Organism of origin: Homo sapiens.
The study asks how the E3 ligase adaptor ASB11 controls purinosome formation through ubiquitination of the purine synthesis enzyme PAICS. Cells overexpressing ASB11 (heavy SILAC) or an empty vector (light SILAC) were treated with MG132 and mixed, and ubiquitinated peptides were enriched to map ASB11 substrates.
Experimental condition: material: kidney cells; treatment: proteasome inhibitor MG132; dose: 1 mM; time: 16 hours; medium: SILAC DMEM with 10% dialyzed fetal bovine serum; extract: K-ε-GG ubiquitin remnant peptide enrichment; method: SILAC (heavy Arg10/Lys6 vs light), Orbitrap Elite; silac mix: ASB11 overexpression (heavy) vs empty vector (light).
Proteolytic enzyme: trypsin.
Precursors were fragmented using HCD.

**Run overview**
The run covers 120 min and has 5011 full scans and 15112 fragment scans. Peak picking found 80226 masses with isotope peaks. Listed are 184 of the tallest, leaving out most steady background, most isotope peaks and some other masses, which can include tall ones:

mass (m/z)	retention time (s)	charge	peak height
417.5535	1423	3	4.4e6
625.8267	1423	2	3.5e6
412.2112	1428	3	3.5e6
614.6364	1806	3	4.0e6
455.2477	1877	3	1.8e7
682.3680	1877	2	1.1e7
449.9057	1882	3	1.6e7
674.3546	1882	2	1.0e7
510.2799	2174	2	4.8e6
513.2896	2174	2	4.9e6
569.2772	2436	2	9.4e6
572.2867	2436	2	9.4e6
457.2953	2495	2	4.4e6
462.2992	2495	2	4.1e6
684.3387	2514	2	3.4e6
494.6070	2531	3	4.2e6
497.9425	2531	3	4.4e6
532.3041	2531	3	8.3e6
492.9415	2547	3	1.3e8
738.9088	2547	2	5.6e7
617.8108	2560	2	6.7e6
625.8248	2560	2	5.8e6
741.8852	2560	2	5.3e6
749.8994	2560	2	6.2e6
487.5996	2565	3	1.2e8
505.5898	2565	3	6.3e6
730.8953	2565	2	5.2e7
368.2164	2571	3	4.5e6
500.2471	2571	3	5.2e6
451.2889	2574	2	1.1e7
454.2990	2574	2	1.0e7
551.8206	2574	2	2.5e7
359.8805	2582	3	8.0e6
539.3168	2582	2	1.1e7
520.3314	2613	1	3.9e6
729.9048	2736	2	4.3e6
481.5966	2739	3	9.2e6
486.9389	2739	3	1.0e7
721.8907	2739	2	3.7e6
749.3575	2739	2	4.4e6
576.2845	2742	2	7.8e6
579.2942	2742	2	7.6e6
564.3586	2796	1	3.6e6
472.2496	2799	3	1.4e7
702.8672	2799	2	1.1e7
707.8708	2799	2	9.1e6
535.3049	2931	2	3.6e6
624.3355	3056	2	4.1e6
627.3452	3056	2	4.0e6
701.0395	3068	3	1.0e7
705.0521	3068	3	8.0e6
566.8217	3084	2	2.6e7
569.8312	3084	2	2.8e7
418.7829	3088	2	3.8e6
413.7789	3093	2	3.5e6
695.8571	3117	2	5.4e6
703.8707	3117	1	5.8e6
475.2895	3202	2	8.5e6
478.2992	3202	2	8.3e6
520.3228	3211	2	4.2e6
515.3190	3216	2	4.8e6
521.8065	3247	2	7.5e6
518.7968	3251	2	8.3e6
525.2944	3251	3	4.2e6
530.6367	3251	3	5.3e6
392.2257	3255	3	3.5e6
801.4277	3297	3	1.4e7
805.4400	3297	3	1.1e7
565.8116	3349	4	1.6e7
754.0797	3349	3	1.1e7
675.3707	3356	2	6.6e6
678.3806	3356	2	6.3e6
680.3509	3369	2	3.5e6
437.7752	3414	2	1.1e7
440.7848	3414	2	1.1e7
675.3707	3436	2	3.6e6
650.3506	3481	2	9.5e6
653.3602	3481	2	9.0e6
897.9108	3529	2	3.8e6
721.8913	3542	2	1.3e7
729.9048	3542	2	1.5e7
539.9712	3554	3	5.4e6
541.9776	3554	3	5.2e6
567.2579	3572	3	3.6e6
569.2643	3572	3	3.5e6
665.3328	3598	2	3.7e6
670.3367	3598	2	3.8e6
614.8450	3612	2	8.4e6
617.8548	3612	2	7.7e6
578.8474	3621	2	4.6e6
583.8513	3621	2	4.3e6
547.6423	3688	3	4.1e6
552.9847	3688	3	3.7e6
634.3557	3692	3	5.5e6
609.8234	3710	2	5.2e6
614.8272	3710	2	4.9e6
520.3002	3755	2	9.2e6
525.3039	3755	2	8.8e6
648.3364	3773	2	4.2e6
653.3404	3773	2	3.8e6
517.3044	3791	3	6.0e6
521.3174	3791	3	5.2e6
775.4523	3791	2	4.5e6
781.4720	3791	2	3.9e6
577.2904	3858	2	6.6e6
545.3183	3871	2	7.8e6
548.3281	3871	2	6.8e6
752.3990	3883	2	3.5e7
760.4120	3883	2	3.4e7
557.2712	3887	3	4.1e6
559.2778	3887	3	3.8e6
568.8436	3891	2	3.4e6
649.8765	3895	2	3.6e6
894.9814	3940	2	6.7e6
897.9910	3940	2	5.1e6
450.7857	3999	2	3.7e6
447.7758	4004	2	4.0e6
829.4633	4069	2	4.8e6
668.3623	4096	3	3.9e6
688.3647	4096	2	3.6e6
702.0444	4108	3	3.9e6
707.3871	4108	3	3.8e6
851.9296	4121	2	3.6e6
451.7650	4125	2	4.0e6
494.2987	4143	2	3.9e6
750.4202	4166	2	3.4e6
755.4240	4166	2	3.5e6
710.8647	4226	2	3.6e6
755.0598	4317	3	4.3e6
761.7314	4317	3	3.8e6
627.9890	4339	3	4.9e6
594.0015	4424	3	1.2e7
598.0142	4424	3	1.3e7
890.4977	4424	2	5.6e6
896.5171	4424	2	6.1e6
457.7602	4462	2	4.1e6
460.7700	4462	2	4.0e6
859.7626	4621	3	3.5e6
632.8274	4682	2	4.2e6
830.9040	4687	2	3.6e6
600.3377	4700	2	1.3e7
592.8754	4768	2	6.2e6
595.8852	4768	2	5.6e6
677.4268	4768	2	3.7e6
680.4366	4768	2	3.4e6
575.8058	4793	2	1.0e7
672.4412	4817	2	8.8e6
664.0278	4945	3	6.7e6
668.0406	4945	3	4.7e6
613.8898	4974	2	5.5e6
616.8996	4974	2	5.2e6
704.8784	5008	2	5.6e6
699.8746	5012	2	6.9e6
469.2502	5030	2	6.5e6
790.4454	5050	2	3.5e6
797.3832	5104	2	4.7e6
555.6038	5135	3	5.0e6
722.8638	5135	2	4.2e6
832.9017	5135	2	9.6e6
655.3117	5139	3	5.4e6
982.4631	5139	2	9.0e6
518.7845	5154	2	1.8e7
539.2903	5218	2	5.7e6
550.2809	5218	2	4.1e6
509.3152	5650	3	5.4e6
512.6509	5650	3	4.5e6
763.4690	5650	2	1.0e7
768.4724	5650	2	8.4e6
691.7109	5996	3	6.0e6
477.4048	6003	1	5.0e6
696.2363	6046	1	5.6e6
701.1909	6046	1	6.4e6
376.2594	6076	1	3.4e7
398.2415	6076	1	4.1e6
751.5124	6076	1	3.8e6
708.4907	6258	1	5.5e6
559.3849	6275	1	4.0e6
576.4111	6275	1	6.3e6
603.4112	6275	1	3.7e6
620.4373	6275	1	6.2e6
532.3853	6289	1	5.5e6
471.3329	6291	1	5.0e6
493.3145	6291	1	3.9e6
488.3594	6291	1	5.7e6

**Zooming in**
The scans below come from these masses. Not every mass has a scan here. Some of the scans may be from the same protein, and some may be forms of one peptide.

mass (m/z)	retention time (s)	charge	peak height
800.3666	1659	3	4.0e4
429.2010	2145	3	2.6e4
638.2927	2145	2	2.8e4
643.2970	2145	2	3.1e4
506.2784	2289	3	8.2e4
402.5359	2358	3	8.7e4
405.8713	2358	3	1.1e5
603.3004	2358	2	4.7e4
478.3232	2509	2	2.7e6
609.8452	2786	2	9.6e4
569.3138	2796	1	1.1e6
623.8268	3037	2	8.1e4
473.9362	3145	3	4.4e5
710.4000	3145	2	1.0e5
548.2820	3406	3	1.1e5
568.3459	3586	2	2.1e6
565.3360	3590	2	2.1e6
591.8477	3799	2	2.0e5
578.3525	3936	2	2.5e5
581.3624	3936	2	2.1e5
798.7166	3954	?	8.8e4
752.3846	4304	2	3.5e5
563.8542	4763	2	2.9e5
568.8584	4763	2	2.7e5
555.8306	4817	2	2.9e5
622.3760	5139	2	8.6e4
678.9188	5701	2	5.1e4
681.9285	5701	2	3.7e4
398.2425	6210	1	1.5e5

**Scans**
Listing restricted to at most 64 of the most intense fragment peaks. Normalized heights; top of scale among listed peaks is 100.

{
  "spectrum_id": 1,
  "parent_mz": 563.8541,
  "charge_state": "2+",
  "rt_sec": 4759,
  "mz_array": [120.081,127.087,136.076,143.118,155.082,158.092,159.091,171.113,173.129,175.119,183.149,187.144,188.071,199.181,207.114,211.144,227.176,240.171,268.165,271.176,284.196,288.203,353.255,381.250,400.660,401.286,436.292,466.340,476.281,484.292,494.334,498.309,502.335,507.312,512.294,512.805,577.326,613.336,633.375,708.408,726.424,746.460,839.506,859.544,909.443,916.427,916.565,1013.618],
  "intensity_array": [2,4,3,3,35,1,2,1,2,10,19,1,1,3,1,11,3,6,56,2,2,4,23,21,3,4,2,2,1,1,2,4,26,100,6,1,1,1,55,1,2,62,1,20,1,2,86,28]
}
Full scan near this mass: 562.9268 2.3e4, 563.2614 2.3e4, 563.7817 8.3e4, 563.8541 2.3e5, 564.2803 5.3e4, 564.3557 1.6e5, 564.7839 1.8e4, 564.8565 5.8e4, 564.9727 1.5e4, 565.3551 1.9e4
Peak labels: 175.119 y1 +R | 288.203 y2 +I | 401.286 y3 +I | 502.335 y4 +T | 633.375 y5 +M | 746.460 y6 +L | 859.544 y7 +L | 916.565 y8 +G | 1013.618 y9 +P | 507.312 y9^2 | 211.144 b2 +LP | 268.165 b3 +G | 381.250 b4 +L | 494.334 b5 +L | 726.424 b7 +MT | 839.506 b8 +I | 158.092 y1-17 | 271.176 y2-17 | 498.309 y9-18^2 | 708.408 b7-18 | 183.149 a2 | 240.171 a3 | 353.255 a4 | 466.340 a5 | 127.087 int. PG-28 | 143.118 int. GL-28 | 155.082 int. PG | 171.113 int. GL | 199.181 int. LL-28 | 227.176 int. LL | 284.196 int. GLL | 512.294 int. PGLLM | 613.336 int. PGLLMT
ID: LPGLLMTIIR (firm)

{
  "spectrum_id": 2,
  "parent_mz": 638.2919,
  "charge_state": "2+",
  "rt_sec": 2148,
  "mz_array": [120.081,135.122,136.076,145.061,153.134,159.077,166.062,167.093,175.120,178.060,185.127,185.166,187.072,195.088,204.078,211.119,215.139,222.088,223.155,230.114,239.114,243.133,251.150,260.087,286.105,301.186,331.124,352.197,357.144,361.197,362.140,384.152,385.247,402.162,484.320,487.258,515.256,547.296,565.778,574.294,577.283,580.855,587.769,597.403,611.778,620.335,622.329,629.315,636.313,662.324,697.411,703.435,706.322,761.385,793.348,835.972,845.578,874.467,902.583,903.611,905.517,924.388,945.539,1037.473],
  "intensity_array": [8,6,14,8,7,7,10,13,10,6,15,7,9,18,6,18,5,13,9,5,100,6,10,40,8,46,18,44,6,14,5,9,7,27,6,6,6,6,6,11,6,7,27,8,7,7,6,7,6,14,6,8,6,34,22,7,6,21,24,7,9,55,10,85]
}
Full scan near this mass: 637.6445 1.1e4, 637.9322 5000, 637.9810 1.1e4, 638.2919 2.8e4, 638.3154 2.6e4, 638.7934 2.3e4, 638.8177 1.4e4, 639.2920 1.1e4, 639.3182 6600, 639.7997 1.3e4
Peak labels: 175.120 y1 +R | 361.197 y2 +W | 706.322 y5 +ESE | 793.348 y6 +S | 924.388 y7 +M | 1037.473 y8 +L | 587.769 y9^2 +H | 239.114 b2 +TH | 352.197 b3 +L | 211.119 a2
ID: THLMSESEWR (firm)

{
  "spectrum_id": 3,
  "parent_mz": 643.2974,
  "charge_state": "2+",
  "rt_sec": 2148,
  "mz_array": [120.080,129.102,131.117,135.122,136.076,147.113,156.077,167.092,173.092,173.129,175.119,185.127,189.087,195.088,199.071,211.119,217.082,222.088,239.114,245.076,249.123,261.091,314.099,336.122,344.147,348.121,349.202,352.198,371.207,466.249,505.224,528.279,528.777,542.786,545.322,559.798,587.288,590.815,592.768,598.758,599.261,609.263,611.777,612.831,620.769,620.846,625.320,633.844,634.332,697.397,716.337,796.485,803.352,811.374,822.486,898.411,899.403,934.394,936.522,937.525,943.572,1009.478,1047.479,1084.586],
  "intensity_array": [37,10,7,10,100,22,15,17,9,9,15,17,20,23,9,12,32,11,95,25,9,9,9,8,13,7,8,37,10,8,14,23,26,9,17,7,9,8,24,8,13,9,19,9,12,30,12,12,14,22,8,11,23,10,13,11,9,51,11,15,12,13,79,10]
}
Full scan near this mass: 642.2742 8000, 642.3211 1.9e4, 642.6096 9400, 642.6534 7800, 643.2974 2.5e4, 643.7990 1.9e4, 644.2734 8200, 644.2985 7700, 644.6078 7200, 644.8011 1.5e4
Against scan 2, this peptide measures about 10.01 Da heavier. The peaks in common include that scan's b2 and b3. Moved by the same mass: scan 2's y1 to 185.127, y2 to 371.207, y6 to 803.352, y7 to 934.394, y8 to 1047.479.
Peak labels: 185.127 y1 +R(+10) | 371.207 y2 +W | 587.288 y4 +SE | 803.352 y6 +SE | 934.394 y7 +M | 1047.479 y8 +L | 592.768 y9^2 +H | 239.114 b2 +TH | 352.198 b3 +L | 211.119 a2 | 348.121 int. MSE
ID: THLMSESEWR(+10) (firm)

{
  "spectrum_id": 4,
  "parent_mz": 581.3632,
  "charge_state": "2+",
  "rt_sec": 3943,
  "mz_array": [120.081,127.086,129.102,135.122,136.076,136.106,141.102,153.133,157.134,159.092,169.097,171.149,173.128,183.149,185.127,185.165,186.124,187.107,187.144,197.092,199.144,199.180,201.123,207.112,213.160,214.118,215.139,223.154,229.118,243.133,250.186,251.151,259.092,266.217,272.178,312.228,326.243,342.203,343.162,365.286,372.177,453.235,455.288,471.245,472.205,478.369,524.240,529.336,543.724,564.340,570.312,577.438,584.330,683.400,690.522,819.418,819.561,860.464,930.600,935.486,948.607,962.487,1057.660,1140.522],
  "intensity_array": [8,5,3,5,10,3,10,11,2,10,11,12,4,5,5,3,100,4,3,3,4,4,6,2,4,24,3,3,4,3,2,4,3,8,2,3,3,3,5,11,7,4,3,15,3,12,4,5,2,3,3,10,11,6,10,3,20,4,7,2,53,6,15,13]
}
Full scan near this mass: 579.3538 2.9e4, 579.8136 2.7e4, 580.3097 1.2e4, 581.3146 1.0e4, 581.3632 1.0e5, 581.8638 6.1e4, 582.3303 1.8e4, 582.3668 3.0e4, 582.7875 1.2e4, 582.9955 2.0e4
Peak labels: 153.133 y1 +K(+6) | 266.217 y2 +L | 365.286 y3 +V | 478.369 y4 +I | 577.438 y5 +V | 690.522 y6 +L | 819.561 y7 +E | 948.607 y8 +E | 214.118 b2 +NV | 343.162 b3 +E | 472.205 b4 +E | 135.122 y1-18 | 136.106 y1-17 | 930.600 y8-18 | 197.092 b2-17 | 186.124 a2 | 185.165 int. LV-28 | 201.123 int. VE-28 | 213.160 int. LV | 215.139 int. EL-28 | 229.118 int. VE | 243.133 int. EL | 259.092 int. EE | 312.228 int. VIV | 326.243 int. LVI | 342.203 int. ELV | 372.177 int. EEL | 455.288 int. ELVI | 471.245 int. VEEL
ID: NVEELVIVLK(+6) (firm)

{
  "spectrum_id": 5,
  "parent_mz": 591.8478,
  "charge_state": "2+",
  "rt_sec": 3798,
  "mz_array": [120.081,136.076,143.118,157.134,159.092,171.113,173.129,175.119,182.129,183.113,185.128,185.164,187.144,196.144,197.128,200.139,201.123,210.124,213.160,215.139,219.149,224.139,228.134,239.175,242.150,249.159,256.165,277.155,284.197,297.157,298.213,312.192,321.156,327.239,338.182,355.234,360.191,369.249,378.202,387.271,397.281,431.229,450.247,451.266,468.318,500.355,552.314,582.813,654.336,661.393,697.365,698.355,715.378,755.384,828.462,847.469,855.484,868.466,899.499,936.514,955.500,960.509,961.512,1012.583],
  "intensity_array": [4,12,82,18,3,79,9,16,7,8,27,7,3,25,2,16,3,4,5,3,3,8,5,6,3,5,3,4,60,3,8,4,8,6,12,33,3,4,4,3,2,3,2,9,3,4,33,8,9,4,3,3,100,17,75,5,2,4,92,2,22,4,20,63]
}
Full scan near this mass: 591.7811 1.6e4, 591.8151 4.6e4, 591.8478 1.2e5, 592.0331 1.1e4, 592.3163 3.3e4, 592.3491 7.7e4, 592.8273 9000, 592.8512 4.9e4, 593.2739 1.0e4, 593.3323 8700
Peak labels: 175.119 y1 +R | 338.182 y2 +Y | 451.266 y3 +I | 552.314 y4 +T | 715.378 y5 +Y | 828.462 y6 +I | 899.499 y7 +A | 1012.583 y8 +L | 171.113 b2 +AV | 284.197 b3 +L | 355.234 b4 +A | 468.318 b5 +I | 321.156 y2-17 | 697.365 y5-18 | 698.355 y5-17 | 143.118 a2 | 327.239 a4 | 157.134 int. LA-28 | 185.128 int. LA | 185.164 int. VL-28 | 187.144 int. TI-28 | 197.128 int. TI-18 | 213.160 int. VL | 215.139 int. TI | 249.159 int. IY-28 | 277.155 int. IY | 298.213 int. LAI | 360.191 int. IYT-18 | 378.202 int. IYT | 397.281 int. VLAI | 136.076 Y immonium
ID: AVLAIYTIYR (firm)

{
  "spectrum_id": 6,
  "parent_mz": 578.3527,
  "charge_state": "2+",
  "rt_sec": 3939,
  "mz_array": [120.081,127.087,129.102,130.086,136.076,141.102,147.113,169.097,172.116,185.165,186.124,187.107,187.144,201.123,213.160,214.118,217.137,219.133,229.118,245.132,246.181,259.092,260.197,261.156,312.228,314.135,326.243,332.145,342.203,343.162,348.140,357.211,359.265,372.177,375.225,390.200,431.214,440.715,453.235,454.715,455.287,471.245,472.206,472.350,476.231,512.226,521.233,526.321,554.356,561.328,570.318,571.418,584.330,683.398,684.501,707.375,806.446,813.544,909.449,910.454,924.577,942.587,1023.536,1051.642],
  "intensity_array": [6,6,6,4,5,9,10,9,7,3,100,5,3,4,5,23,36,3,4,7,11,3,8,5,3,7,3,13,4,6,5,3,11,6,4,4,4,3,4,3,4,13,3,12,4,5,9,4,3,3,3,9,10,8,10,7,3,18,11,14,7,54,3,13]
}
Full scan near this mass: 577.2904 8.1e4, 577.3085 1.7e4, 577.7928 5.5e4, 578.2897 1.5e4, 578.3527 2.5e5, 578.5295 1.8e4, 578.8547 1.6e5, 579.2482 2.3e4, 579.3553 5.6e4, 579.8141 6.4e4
Compared with scan 4, the neutral mass is about 6.02 Da lighter. Recurring here: that scan's b2, b3 and b4. Moved by the same mass: that scan's y1 to 147.113, y2 to 260.197, y3 to 359.265, y4 to 472.350, y5 to 571.418.
Peak labels: 147.113 y1 +K | 260.197 y2 +L | 359.265 y3 +V | 472.350 y4 +I | 571.418 y5 +V | 684.501 y6 +L | 813.544 y7 +E | 942.587 y8 +E | 214.118 b2 +NV | 343.162 b3 +E | 472.206 b4 +E | 129.102 y1-18 | 130.086 y1-17 | 924.577 y8-18 | 186.124 a2 | 185.165 int. LV-28 | 201.123 int. VE-28 | 213.160 int. LV | 229.118 int. VE | 259.092 int. EE | 312.228 int. VIV | 326.243 int. LVI | 342.203 int. ELV | 372.177 int. EEL | 455.287 int. ELVI | 471.245 int. VEEL
ID: NVEELVIVLK (firm)

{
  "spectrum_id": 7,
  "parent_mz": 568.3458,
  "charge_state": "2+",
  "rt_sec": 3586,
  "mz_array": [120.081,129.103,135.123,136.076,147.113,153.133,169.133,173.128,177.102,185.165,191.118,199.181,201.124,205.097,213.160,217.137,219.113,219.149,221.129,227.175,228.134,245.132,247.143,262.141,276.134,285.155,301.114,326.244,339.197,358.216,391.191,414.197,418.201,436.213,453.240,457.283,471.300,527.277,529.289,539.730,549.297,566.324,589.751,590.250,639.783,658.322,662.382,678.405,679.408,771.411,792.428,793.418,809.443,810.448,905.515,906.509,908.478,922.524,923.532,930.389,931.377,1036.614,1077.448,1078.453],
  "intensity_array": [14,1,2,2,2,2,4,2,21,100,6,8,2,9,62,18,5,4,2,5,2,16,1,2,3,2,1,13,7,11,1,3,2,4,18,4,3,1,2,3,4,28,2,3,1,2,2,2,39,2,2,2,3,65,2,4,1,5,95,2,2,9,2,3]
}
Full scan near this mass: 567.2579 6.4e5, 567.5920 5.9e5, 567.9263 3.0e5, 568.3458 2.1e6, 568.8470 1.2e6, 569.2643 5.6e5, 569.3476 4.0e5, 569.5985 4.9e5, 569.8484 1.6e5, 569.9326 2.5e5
Peak labels: 153.133 y1 +K(+6) | 339.197 y3 +GE | 453.240 y4 +N | 566.324 y5 +L | 679.408 y6 +I | 810.448 y7 +M | 923.532 y8 +I | 1036.614 y9 +I | 213.160 b2 +VI | 326.244 b3 +I | 457.283 b4 +M | 135.123 y1-18 | 436.213 y4-17 | 549.297 y5-17 | 662.382 y6-17 | 793.418 y7-17 | 905.515 y8-18 | 906.509 y8-17 | 185.165 a2 | 199.181 int. II-28 | 217.137 int. IM-28 | 227.175 int. II | 228.134 int. LN | 245.132 int. IM | 285.155 int. LNG | 301.114 int. NGE | 358.216 int. IIM | 414.197 int. LNGE | 471.300 int. IIMI
ID: VIIMILNGEK(+6) (firm)

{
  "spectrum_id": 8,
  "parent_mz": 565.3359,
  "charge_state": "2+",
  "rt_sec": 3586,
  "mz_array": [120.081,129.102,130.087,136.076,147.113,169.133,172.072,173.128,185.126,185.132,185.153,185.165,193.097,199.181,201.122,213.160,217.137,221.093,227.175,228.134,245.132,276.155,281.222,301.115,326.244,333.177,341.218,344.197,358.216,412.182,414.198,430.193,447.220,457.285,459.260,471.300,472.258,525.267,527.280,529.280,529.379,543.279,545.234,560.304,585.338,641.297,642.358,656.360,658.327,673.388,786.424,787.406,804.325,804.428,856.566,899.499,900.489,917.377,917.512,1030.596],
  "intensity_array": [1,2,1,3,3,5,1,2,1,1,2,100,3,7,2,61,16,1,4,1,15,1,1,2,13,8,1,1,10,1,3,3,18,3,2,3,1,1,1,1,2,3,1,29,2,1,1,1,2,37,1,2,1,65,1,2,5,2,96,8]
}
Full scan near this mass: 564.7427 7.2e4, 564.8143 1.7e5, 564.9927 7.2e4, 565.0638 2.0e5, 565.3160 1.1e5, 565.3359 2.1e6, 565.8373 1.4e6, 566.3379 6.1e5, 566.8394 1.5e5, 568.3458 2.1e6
Against scan 7, this peptide measures about 6.02 Da lighter. Recurring here: scan 7's b2, b3 and b4. Shifted by that mass: scan 7's y1 to 147.113, y3 to 333.177, y4 to 447.220, y5 to 560.304, y6 to 673.388.
Peak labels: 147.113 y1 +K | 276.155 y2 +E | 333.177 y3 +G | 447.220 y4 +N | 560.304 y5 +L | 673.388 y6 +I | 804.428 y7 +M | 917.512 y8 +I | 459.260 y8^2 | 1030.596 y9 +I | 213.160 b2 +VI | 326.244 b3 +I | 457.285 b4 +M | 129.102 y1-18 | 130.087 y1-17 | 430.193 y4-17 | 543.279 y5-17 | 656.360 y6-17 | 786.424 y7-18 | 787.406 y7-17 | 899.499 y8-18 | 900.489 y8-17 | 185.165 a2 | 172.072 int. NG | 199.181 int. II-28 | 217.137 int. IM-28 | 227.175 int. II | 228.134 int. LN | 245.132 int. IM | 301.115 int. NGE | 341.218 int. ILN | 358.216 int. IIM | 414.198 int. LNGE | 471.300 int. IIMI | 472.258 int. MILN
ID: VIIMILNGEK (firm)

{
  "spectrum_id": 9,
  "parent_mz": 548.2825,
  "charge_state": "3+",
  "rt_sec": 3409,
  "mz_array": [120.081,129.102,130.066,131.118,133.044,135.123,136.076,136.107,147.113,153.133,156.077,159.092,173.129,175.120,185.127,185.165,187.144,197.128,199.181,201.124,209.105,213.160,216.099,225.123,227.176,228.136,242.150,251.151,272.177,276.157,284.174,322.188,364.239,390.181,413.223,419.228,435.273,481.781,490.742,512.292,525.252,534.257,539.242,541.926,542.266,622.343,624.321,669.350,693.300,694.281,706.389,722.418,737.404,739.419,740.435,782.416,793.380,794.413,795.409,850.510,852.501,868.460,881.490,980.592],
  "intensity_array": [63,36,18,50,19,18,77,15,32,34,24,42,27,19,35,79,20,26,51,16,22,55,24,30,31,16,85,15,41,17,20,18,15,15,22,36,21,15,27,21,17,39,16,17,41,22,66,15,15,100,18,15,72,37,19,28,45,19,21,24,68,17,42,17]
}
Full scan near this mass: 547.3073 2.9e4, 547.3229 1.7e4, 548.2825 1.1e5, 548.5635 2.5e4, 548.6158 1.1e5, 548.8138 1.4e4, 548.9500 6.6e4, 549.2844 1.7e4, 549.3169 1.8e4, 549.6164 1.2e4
Peak labels: 185.127 y1 +R(+10) | 419.228 y3 +AY | 534.257 y4 +D | 694.281 y5 +C(cam) | 227.176 b2 +LL | 364.239 b3 +H | 624.321 b5 +EM | 737.404 b6 +I | 850.510 b7 +L | 199.181 a2 | 133.044 C(cam) immonium | 136.076 Y immonium
ID: LLHEMILVC(cam)DAYR(+10) (firm)

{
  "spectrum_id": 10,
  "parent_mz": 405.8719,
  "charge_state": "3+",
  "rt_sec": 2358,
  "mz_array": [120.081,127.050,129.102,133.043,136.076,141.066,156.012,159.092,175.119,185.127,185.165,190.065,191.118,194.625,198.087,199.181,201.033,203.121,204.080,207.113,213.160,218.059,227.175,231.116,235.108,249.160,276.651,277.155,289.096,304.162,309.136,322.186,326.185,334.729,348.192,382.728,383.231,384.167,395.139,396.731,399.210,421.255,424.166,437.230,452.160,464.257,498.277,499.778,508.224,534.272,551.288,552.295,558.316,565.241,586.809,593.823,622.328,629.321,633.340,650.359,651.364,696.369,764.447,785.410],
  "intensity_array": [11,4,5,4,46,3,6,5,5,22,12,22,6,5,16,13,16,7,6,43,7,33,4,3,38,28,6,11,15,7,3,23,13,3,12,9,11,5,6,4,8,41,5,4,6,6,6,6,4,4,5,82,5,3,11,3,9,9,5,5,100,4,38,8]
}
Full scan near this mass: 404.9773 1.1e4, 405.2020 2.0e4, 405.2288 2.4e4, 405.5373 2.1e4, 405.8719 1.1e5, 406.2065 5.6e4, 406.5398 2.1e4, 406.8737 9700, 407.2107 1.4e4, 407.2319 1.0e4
Peak labels: 185.127 y1 +R(+10) | 322.186 y2 +H | 421.255 y3 +V | 552.295 y4 +M | 276.651 y4^2 | 651.364 y5 +V | 326.185 y5^2 | 764.447 y6 +I | 382.728 y6^2 | 464.257 y7^2 +Y | 499.778 y8^2 +A | 218.059 b2 +GC(cam) | 289.096 b3 +A | 452.160 b4 +Y | 565.241 b5 +I | 190.065 a2 | 424.166 a4 | 185.165 int. IV-28 | 203.121 int. VM-28 | 207.113 int. AY-28 | 213.160 int. IV | 231.116 int. VM | 235.108 int. AY | 249.160 int. YI-28 | 277.155 int. YI | 348.192 int. AYI | 395.139 int. C(cam)AY | 508.224 int. C(cam)AYI | 133.043 C(cam) immonium | 136.076 Y immonium
ID: GC(cam)AYIVMVHR(+10) (firm)

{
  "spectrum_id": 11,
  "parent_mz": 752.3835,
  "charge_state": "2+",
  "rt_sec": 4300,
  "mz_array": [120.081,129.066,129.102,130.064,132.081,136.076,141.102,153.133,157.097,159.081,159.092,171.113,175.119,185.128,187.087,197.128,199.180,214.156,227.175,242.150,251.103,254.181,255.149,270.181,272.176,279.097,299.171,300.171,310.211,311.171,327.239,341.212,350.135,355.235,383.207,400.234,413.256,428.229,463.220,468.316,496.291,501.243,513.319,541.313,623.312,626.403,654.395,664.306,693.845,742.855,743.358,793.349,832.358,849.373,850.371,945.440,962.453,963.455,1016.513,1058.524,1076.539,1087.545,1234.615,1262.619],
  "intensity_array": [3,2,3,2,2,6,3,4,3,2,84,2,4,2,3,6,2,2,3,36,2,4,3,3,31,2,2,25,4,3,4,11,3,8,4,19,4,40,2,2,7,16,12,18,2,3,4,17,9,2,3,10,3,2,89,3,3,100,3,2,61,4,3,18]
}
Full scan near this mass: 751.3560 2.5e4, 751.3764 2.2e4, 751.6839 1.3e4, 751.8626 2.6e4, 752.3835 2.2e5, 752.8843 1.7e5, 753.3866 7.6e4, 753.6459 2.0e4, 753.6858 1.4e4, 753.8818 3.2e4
Peak labels: 153.133 y1 +K(+6) | 254.181 y2 +T | 341.212 y3 +S | 501.243 y4 +C(cam) | 664.306 y5 +Y | 793.349 y6 +E | 850.371 y7 +G | 963.455 y8 +L | 1076.539 y9 +I | 1262.619 y10 +W | 129.066 b2 +GA | 242.150 b3 +L | 428.229 b4 +W | 541.313 b5 +I | 654.395 b6 +L | 832.358 y7-18 | 945.440 y8-18 | 1058.524 y9-18 | 214.156 a3 | 400.234 a4 | 513.319 a5 | 626.403 a6 | 171.113 int. LG | 185.128 int. AL | 199.180 int. IL-28 | 227.175 int. IL | 272.176 int. LW-28 | 300.171 int. LW | 350.135 int. GEY | 413.256 int. LWI | 463.220 int. LGEY | 136.076 Y immonium | 159.092 W immonium
ID: GALWILGEYC(cam)STK(+6) (firm)

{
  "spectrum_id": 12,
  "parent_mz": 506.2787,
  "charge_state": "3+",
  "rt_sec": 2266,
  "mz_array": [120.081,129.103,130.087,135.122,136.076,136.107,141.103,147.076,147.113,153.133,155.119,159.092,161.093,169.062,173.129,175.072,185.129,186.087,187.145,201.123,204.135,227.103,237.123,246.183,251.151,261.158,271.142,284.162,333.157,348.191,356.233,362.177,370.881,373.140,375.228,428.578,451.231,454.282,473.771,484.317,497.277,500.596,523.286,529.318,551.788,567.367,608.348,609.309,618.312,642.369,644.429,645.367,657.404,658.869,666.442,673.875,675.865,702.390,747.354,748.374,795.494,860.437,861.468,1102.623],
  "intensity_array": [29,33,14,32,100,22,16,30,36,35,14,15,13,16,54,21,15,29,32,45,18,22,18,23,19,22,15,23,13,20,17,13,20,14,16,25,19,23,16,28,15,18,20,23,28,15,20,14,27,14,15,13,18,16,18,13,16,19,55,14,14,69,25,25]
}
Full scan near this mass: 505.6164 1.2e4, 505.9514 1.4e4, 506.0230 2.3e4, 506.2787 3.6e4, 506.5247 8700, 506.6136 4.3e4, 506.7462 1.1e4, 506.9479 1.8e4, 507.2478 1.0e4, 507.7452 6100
Peak labels: 147.113 y1 +K | 246.183 y2 +V | 375.228 y3 +E | 618.312 y5 +NE | 747.354 y6 +E | 860.437 y7 +I | 551.788 y8^2 +K(gg) | 608.348 y9^2 +L | 658.869 y10^2 +T | 702.390 y11^2 +S | 201.123 b2 +LS | 657.404 b5 +TLK(gg) | 129.103 y1-18 | 130.087 y1-17 | 284.162 b3-18 | 173.129 a2 | 500.596 prec-17^3 | 373.140 int. ENE
ID: LSTLK(gg)IENEEVK (firm)

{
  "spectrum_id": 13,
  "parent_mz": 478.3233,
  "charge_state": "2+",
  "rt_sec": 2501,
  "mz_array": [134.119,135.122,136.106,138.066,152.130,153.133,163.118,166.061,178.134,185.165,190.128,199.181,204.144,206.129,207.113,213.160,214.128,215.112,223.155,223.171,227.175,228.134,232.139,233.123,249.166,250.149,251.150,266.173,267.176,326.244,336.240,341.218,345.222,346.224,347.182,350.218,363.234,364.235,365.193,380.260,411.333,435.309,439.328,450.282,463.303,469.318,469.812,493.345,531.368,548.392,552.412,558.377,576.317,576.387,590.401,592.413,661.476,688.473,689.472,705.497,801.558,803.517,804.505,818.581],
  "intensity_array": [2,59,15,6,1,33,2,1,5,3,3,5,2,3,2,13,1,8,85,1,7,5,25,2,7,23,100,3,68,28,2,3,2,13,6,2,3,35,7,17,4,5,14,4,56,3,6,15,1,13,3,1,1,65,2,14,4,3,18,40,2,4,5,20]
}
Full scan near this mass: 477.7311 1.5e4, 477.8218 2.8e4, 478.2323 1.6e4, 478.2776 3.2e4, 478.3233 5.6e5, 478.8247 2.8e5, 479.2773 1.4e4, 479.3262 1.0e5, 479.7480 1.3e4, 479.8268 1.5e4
Peak labels: 153.133 y1 +K(+6) | 267.176 y2 +N | 380.260 y3 +I | 493.345 y4 +L | 592.413 y5 +V | 705.497 y6 +I | 818.581 y7 +L | 251.150 b2 +HL | 364.235 b3 +I | 463.303 b4 +V | 576.387 b5 +L | 689.472 b6 +I | 803.517 b7 +N | 135.122 y1-18 | 136.106 y1-17 | 249.166 y2-18 | 250.149 y2-17 | 363.234 y3-17 | 688.473 y6-17 | 801.558 y7-17 | 346.224 b3-18 | 558.377 b5-18 | 223.155 a2 | 336.240 a3 | 435.309 a4 | 548.392 a5 | 661.476 a6 | 469.318 prec-18^2 | 469.812 prec-17^2 | 185.165 int. IV-28 | 199.181 int. LI-28 | 213.160 int. IV | 227.175 int. LI | 228.134 int. IN | 326.244 int. LIV | 341.218 int. LIN | 439.328 int. LIVL
ID: HLIVLINK(+6) (firm)

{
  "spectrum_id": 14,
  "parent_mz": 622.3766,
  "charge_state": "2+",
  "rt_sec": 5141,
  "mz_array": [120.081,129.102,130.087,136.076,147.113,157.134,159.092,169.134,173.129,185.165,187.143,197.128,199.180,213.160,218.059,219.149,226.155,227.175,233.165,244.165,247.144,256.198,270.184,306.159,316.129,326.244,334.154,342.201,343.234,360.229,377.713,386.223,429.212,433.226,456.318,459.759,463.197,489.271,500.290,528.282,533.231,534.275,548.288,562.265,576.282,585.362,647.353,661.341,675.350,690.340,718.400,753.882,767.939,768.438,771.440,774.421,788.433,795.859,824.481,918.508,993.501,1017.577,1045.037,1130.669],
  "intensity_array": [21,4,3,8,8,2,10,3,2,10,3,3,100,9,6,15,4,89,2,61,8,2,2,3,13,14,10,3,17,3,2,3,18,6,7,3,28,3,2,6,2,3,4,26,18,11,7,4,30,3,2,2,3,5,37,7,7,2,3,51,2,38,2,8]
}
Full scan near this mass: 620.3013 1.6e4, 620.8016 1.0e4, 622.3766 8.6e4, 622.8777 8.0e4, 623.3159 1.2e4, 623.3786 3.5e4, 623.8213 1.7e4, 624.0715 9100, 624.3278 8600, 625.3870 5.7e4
Peak labels: 147.113 y1 +K | 244.165 y2 +P | 343.234 y3 +V | 456.318 y4 +I | 585.362 y5 +E | 771.440 y6 +W | 386.223 y6^2 | 918.508 y7 +F | 459.759 y7^2 | 1017.577 y8 +V | 1130.669 y9 +L | 227.175 b2 +LL | 326.244 b3 +V | 788.433 b6 +FWE | 129.102 y1-18 | 130.087 y1-17 | 226.155 y2-18 | 377.713 y6-17^2 | 500.290 y8-18^2 | 199.180 a2 | 169.134 int. VP-28 | 185.165 int. LV-28 | 197.128 int. VP | 213.160 int. LV | 219.149 int. VF-28 | 247.144 int. VF | 306.159 int. FW-28 | 316.129 int. WE | 334.154 int. FW | 342.201 int. EIV | 360.229 int. LVF | 429.212 int. WEI | 433.226 int. VFW | 463.197 int. FWE | 528.282 int. WEIV | 562.265 int. VFWE | 576.282 int. FWEI | 120.081 F immonium | 159.092 W immonium
ID: LLVFWEIVPK (firm)

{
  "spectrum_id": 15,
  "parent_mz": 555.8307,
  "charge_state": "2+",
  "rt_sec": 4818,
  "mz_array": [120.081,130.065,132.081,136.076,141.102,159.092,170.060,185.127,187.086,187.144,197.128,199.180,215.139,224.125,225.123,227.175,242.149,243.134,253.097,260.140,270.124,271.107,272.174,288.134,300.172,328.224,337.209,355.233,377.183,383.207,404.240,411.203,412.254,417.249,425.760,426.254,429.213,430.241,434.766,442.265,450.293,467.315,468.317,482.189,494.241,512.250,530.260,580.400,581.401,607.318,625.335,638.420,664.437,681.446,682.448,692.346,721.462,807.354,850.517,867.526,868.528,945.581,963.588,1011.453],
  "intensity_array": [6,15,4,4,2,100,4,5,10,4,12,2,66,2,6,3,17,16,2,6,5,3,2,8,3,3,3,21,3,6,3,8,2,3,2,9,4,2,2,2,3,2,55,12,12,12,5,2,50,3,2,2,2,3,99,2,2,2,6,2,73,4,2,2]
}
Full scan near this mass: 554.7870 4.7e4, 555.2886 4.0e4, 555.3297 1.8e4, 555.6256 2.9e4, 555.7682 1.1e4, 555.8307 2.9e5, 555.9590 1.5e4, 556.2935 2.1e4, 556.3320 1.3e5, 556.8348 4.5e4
Peak labels: 185.127 y1 +R(+10) | 242.149 y2 +G | 355.233 y3 +L | 468.317 y4 +L | 581.401 y5 +I | 682.448 y6 +T | 868.528 y7 +W | 434.766 y7^2 | 243.134 b2 +EL | 429.213 b3 +W | 530.260 b4 +T | 664.437 y6-18 | 850.517 y7-18 | 425.760 y7-18^2 | 426.254 y7-17^2 | 225.123 b2-18 | 411.203 b3-18 | 512.250 b4-18 | 625.335 b5-18 | 215.139 a2 | 199.180 int. IL-28 | 227.175 int. IL | 260.140 int. WT-28 | 270.124 int. WT-18 | 272.174 int. LW-28 | 288.134 int. WT | 300.172 int. LW | 328.224 int. TIL | 159.092 W immonium
ID: ELWTILLGR(+10) (firm)

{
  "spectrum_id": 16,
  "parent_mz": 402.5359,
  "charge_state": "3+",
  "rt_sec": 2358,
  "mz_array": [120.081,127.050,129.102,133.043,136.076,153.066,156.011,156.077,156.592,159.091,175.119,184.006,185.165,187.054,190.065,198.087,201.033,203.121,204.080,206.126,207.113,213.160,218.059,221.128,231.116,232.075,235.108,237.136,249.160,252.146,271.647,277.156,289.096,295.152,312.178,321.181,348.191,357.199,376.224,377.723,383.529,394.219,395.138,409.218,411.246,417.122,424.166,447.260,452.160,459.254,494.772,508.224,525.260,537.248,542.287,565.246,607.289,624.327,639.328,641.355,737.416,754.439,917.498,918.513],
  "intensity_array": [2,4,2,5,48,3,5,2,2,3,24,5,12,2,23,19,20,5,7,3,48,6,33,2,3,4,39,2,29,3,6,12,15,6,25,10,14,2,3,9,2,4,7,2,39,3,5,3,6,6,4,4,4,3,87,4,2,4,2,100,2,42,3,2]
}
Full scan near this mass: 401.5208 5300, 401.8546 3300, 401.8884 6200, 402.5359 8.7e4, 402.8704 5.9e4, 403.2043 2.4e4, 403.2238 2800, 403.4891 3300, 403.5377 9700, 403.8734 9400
Against scan 10, the neutral mass is about 10.01 Da lighter. The peaks in common include that scan's b2, b3, b4 and b5. Moved by the same mass, divided by the ion's charge: scan 10's y1 to 175.119, y2 to 312.178, y3 to 411.246, y4 to 542.287, y4^2 to 271.647.
Peak labels: 175.119 y1 +R | 312.178 y2 +H | 156.592 y2^2 | 411.246 y3 +V | 206.126 y3^2 | 542.287 y4 +M | 271.647 y4^2 | 641.355 y5 +V | 321.181 y5^2 | 754.439 y6 +I | 377.723 y6^2 | 917.498 y7 +Y | 459.254 y7^2 | 494.772 y8^2 +A | 383.529 y9^3 +C(cam) | 218.059 b2 +GC(cam) | 289.096 b3 +A | 452.160 b4 +Y | 565.246 b5 +I | 295.152 y2-17 | 394.219 y3-17 | 525.260 y4-17 | 624.327 y5-17 | 737.416 y6-17 | 190.065 a2 | 424.166 a4 | 537.248 a5 | 185.165 int. IV-28 | 203.121 int. VM-28 | 204.080 int. C(cam)A-28 | 207.113 int. AY-28 | 213.160 int. IV | 231.116 int. VM | 232.075 int. C(cam)A | 235.108 int. AY | 237.136 int. VH | 249.160 int. YI-28 | 277.156 int. YI | 348.191 int. AYI | 376.224 int. YIV | 395.138 int. C(cam)AY | 447.260 int. AYIV | 508.224 int. C(cam)AYI | 133.043 C(cam) immonium | 136.076 Y immonium | 918.513 y7 13C
ID: GC(cam)AYIVMVHR (firm)

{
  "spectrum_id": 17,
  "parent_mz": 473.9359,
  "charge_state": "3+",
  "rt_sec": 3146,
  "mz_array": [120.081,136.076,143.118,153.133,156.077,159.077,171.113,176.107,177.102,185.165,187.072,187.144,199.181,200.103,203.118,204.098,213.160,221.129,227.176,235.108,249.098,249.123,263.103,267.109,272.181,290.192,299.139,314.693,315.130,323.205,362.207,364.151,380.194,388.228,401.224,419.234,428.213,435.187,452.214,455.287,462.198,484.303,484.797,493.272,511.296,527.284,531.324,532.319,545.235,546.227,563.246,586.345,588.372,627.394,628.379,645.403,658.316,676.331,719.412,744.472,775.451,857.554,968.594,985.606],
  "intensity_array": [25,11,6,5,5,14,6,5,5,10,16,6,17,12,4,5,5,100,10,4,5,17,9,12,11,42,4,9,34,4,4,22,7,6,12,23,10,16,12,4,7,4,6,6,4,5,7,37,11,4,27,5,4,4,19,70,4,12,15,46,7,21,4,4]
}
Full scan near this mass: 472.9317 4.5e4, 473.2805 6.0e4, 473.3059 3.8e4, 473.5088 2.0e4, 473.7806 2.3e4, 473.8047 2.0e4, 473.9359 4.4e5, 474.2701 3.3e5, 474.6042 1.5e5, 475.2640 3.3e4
Peak labels: 153.133 y1 +K(+6) | 290.192 y2 +H | 419.234 y3 +E | 532.319 y4 +I | 645.403 y5 +I | 323.205 y5^2 | 744.472 y6 +V | 857.554 y7 +I | 985.606 y8 +Q | 586.345 y10^2 +DA | 249.123 b2 +TF | 364.151 b3 +D | 435.187 b4 +A | 563.246 b5 +Q | 676.331 b6 +I | 272.181 y2-18 | 401.224 y3-18 | 627.394 y5-18 | 628.379 y5-17 | 314.693 y5-17^2 | 968.594 y8-17 | 484.303 y8-18^2 | 484.797 y8-17^2 | 545.235 b5-18 | 658.316 b6-18 | 221.129 a2 | 159.077 int. DA-28 | 185.165 int. IV-28 | 187.072 int. DA | 199.181 int. II-28 | 200.103 int. AQ | 213.160 int. IV | 227.176 int. II | 235.108 int. FD-28 | 249.098 int. EH-18 | 263.103 int. FD | 267.109 int. EH | 315.130 int. DAQ | 380.194 int. IEH | 428.213 int. DAQI | 455.287 int. VIIE | 462.198 int. FDAQ | 493.272 int. IIEH | 120.081 F immonium
ID: TFDAQIVIIEHK(+6) (firm)

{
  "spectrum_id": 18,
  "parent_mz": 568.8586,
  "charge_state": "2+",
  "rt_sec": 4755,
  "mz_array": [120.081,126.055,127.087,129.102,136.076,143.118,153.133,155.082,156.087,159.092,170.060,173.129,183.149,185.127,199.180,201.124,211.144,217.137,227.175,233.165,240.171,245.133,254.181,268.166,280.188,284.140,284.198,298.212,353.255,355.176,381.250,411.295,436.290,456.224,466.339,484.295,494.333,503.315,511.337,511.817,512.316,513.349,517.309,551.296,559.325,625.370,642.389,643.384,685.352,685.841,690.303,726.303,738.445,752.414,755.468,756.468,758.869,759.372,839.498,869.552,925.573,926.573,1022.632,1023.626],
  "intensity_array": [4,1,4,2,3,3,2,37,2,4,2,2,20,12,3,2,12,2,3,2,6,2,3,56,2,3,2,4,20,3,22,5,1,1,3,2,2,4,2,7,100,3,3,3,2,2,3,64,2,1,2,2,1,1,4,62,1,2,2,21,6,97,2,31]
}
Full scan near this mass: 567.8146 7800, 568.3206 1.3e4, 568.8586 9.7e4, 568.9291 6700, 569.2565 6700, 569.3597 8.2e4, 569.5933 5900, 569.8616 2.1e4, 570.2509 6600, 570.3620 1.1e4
Against scan 1, this peptide measures about 10.01 Da heavier. The peaks in common include scan 1's b2, b3, b4 and b5. Moved by the same mass: that scan's y1 to 185.127, y2 to 298.212, y3 to 411.295, y5 to 643.384, y6 to 756.468.
Peak labels: 185.127 y1 +R(+10) | 298.212 y2 +I | 411.295 y3 +I | 643.384 y5 +MT | 756.468 y6 +L | 869.552 y7 +L | 926.573 y8 +G | 1023.626 y9 +P | 512.316 y9^2 | 211.144 b2 +LP | 268.166 b3 +G | 381.250 b4 +L | 494.333 b5 +L | 625.370 b6 +M | 503.315 y9-18^2 | 183.149 a2 | 240.171 a3 | 353.255 a4 | 466.339 a5 | 127.087 int. PG-28 | 155.082 int. PG | 199.180 int. LL-28 | 217.137 int. LM-28 | 227.175 int. LL | 245.133 int. LM | 284.198 int. GLL | 156.087 int. PG 13C
ID: LPGLLMTIIR(+10) (firm)

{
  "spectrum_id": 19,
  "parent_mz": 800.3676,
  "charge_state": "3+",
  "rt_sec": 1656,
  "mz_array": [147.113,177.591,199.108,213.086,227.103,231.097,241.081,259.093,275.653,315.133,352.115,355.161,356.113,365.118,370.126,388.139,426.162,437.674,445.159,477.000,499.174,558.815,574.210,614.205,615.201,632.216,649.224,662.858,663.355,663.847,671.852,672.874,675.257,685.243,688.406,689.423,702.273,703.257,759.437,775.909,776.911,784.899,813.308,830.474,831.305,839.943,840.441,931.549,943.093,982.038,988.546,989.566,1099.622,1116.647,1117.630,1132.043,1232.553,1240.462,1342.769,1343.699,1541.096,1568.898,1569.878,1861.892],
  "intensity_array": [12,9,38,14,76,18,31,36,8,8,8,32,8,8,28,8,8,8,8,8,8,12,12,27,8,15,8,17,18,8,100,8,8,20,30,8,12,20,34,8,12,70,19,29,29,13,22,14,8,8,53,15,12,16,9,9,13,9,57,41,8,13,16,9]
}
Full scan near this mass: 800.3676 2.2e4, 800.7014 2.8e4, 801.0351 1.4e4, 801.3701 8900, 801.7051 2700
Peak labels: 147.113 y1 +K | 688.406 y5 | 759.437 y6 +A | 830.474 y7 +A | 931.549 y8 +T | 988.546 y9 +G | 558.815 y10^2 +Q | 671.852 y12^2 +PE | 784.899 y14^2 +PE | 259.093 b2 +EE | 388.139 b3 +E | 632.216 b5 +ED | 703.257 b6 +A | 831.305 b7 +Q | 662.858 y12-18^2 | 663.355 y12-17^2 | 775.909 y14-18^2 | 839.943 y15-18^2 | 840.441 y15-17^2 | 241.081 b2-18 | 370.126 b3-18 | 499.174 b4-18 | 614.205 b5-18 | 685.243 b6-18 | 813.308 b7-18 | 231.097 a2 | 675.257 a6 | 199.108 int. PE-28 | 227.103 int. PE | 315.133 int. DAQ | 355.161 int. QPE | 445.159 int. EEDA | 615.201 b5-18 13C | 663.847 y12-17^2 13C
ID: EEEEDAQPEPEQGTAAGEK(gg)LK (good)

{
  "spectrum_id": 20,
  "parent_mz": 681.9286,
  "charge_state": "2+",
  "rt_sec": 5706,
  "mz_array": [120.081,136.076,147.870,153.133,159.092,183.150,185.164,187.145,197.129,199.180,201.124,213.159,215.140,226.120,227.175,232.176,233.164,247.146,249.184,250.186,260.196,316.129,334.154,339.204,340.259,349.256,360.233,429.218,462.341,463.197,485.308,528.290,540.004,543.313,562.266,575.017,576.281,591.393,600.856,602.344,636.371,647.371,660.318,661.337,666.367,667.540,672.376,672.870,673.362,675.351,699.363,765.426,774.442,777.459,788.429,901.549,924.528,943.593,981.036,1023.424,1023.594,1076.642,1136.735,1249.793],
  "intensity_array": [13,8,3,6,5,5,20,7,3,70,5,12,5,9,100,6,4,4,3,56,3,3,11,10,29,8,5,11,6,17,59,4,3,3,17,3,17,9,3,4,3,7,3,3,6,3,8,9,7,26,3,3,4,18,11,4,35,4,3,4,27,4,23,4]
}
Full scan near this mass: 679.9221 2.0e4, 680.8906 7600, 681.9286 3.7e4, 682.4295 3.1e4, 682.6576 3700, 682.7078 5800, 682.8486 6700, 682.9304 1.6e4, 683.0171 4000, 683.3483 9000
Relative to scan 14, this peptide measures about 119.10 Da heavier. The peaks in common include scan 14's b2. Shifted by that mass: scan 14's y3 to 462.341 (y4 here), y9 to 1249.793 (y10 here).
Peak labels: 153.133 y1 +K(+6) | 250.186 y2 +P | 349.256 y3 +V | 462.341 y4 +I | 591.393 y5 +E | 777.459 y6 +W | 924.528 y7 +F | 1023.594 y8 +V | 1249.793 y10 +LL | 227.175 b2 +LL | 340.259 b3 +L | 232.176 y2-18 | 233.164 y2-17 | 199.180 a2 | 185.164 int. LV-28 | 197.129 int. VP | 213.159 int. LV | 247.146 int. VF | 316.129 int. WE | 334.154 int. FW | 360.233 int. LVF | 429.218 int. WEI | 463.197 int. FWE | 528.290 int. WEIV | 562.266 int. VFWE | 576.281 int. FWEI | 120.081 F immonium | 159.092 W immonium
ID: LLLVFWEIVPK(+6) (firm)

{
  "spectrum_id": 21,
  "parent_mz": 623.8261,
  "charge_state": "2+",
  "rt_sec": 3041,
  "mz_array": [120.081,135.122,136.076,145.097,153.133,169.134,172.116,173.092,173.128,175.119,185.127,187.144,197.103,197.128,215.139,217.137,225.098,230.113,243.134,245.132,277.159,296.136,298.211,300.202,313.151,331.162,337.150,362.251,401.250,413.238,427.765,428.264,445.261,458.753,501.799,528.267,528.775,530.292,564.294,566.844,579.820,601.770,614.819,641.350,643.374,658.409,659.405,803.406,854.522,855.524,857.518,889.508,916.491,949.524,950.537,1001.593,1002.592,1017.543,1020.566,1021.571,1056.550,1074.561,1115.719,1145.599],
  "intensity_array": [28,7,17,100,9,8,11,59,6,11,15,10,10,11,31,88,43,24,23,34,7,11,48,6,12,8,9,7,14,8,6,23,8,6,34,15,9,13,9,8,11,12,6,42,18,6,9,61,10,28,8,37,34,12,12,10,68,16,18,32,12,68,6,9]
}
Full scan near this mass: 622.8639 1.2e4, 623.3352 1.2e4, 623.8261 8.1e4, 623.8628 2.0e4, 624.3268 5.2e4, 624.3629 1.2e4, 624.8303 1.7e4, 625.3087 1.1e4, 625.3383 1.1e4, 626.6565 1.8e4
Peak labels: 153.133 y1 +K(+6) | 300.202 y2 +F | 401.250 y3 +T | 530.292 y4 +E | 643.374 y5 +L | 803.406 y6 +C(cam) | 916.491 y7 +I | 458.753 y7^2 | 1017.543 y8 +T | 1074.561 y9 +G | 1145.599 y10 +A | 173.092 b2 +TA | 230.113 b3 +G | 331.162 b4 +T | 135.122 y1-18 | 1056.550 y9-18 | 528.775 y9-18^2 | 564.294 y10-18^2 | 313.151 b4-18 | 145.097 a2 | 614.819 prec-18^2 | 120.081 F immonium
ID: TAGTIC(cam)LETFK(+6) (firm)

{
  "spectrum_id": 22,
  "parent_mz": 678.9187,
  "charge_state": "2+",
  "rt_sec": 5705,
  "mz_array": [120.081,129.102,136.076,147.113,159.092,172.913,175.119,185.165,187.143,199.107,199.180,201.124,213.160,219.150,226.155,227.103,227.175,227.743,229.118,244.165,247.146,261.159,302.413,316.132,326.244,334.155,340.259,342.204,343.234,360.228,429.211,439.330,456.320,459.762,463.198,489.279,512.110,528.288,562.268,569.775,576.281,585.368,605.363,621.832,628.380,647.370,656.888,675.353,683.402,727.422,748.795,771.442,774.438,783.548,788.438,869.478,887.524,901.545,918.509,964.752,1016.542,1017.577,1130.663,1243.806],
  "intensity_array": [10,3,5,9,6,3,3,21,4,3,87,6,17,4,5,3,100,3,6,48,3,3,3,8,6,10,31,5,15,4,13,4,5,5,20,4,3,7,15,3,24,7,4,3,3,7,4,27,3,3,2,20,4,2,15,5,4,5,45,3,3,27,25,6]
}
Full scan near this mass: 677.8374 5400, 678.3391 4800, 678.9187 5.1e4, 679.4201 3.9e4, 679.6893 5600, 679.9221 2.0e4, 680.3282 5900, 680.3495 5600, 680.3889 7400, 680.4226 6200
Against scan 20, the neutral mass is about 6.02 Da lighter. The peaks in common include scan 20's b2 and b3. Shifted by that mass: scan 20's y1 to 147.113, y2 to 244.165, y3 to 343.234, y4 to 456.320, y5 to 585.368.
Peak labels: 147.113 y1 +K | 244.165 y2 +P | 343.234 y3 +V | 456.320 y4 +I | 585.368 y5 +E | 771.442 y6 +W | 918.509 y7 +F | 459.762 y7^2 | 1017.577 y8 +V | 1130.663 y9 +L | 227.175 b2 +LL | 340.259 b3 +L | 439.330 b4 +V | 129.102 y1-18 | 226.155 y2-18 | 199.180 a2 | 185.165 int. LV-28 | 213.160 int. LV | 219.150 int. VF-28 | 247.146 int. VF | 316.132 int. WE | 326.244 int. LLV | 334.155 int. FW | 342.204 int. EIV | 360.228 int. LVF | 429.211 int. WEI | 463.198 int. FWE | 528.288 int. WEIV | 562.268 int. VFWE | 576.281 int. FWEI | 120.081 F immonium | 159.092 W immonium
ID: LLLVFWEIVPK (firm)

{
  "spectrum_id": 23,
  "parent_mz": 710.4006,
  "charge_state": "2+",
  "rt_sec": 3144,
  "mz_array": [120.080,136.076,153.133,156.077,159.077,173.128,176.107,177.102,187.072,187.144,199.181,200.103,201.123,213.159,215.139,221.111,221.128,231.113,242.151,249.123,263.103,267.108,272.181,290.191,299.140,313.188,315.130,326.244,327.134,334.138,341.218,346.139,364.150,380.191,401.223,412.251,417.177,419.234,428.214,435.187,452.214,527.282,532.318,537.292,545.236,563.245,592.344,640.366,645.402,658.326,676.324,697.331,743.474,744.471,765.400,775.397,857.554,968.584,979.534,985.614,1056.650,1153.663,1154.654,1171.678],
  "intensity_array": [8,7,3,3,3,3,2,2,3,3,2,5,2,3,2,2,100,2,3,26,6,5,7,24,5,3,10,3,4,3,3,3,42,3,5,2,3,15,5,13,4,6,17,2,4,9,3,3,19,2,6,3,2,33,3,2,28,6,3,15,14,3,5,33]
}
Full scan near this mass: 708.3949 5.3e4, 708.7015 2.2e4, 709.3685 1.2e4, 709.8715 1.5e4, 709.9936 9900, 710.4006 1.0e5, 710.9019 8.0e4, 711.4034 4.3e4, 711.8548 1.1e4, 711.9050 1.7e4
The same neutral mass as scan 17, in a different charge state and at about the same time. Shared peaks include that scan's y1, y2, y3, y4, y5, y6, y7 and y8.
Peak labels: 153.133 y1 +K(+6) | 290.191 y2 +H | 419.234 y3 +E | 532.318 y4 +I | 645.402 y5 +I | 744.471 y6 +V | 857.554 y7 +I | 985.614 y8 +Q | 1056.650 y9 +A | 1171.678 y10 +D | 249.123 b2 +TF | 364.150 b3 +D | 435.187 b4 +A | 563.245 b5 +Q | 676.324 b6 +I | 775.397 b7 +V | 272.181 y2-18 | 401.223 y3-18 | 968.584 y8-17 | 1153.663 y10-18 | 1154.654 y10-17 | 231.113 b2-18 | 346.139 b3-18 | 417.177 b4-18 | 545.236 b5-18 | 221.128 a2 | 159.077 int. DA-28 | 187.072 int. DA | 200.103 int. AQ | 213.159 int. IV | 242.151 int. QI | 263.103 int. FD | 267.108 int. EH | 313.188 int. AQI | 315.130 int. DAQ | 326.244 int. IVI | 334.138 int. FDA | 341.218 int. QIV | 380.191 int. IEH | 412.251 int. AQIV | 428.214 int. DAQI | 120.080 F immonium
ID: TFDAQIVIIEHK(+6) (firm)

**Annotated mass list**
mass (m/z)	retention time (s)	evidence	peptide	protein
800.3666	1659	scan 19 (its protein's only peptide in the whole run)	EEEEDAQPEPEQGTAAGEK(gg)LK	RHOXF2 (or a close relative) (rests on one peptide)
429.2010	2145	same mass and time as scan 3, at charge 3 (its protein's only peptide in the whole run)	THLMSESEWR(+10)	CKS1B (rests on one peptide)
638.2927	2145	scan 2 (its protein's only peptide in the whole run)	THLMSESEWR	CKS1B (rests on one peptide)
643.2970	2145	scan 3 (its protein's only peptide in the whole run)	THLMSESEWR(+10)	CKS1B (rests on one peptide)
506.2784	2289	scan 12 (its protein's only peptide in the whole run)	LSTLK(gg)IENEEVK	SRGAP2 (or a close relative) (rests on one peptide)
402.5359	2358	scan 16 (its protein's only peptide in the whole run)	GC(cam)AYIVMVHR	SCAF4 (rests on one peptide)
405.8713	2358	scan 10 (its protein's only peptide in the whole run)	GC(cam)AYIVMVHR(+10)	SCAF4 (rests on one peptide)
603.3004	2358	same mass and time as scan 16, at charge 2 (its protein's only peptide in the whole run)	GC(cam)AYIVMVHR	SCAF4 (rests on one peptide)
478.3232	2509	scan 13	HLIVLINK(+6)	GSPT1 (or a close relative)
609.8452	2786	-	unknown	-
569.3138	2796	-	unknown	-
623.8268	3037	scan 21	TAGTIC(cam)LETFK(+6)	GSPT1 (or a close relative)
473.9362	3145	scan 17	TFDAQIVIIEHK(+6)	GSPT1
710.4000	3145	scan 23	TFDAQIVIIEHK(+6)	GSPT1
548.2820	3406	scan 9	LLHEMILVC(cam)DAYR(+10)	COPB1
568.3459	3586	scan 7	VIIMILNGEK(+6)	COPB1
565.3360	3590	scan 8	VIIMILNGEK	COPB1
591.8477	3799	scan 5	AVLAIYTIYR	COPB1
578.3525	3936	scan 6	NVEELVIVLK	COPB1
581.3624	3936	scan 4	NVEELVIVLK(+6)	COPB1
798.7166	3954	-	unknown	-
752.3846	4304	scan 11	GALWILGEYC(cam)STK(+6)	COPB1
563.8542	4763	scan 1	LPGLLMTIIR	COPB1
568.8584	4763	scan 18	LPGLLMTIIR(+10)	COPB1
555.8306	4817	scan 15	ELWTILLGR(+10)	NUP188
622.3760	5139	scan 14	LLVFWEIVPK	COPB1
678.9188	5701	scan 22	LLLVFWEIVPK	COPB1
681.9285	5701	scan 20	LLLVFWEIVPK(+6)	COPB1
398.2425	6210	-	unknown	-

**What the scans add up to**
- Scans 1, 4, 5, 6, 7, 8, 9, 11, 14, 18, 20 and 22: 8 peptides of Coatomer subunit beta (COPB1, P53618). These scans cover residues 45-64, 77-87, 94-106, 155-164, 352-361 and 457-469 of its 953 residues.
- Scans 13, 17, 21 and 23: 3 peptides of Eukaryotic peptide chain release factor GTP-binding subunit ERF3A (GSPT1, P15170). These scans cover residues 214-221, 392-403 and 459-469 of its 499 residues. 2 of the peptides could also come from a close relative.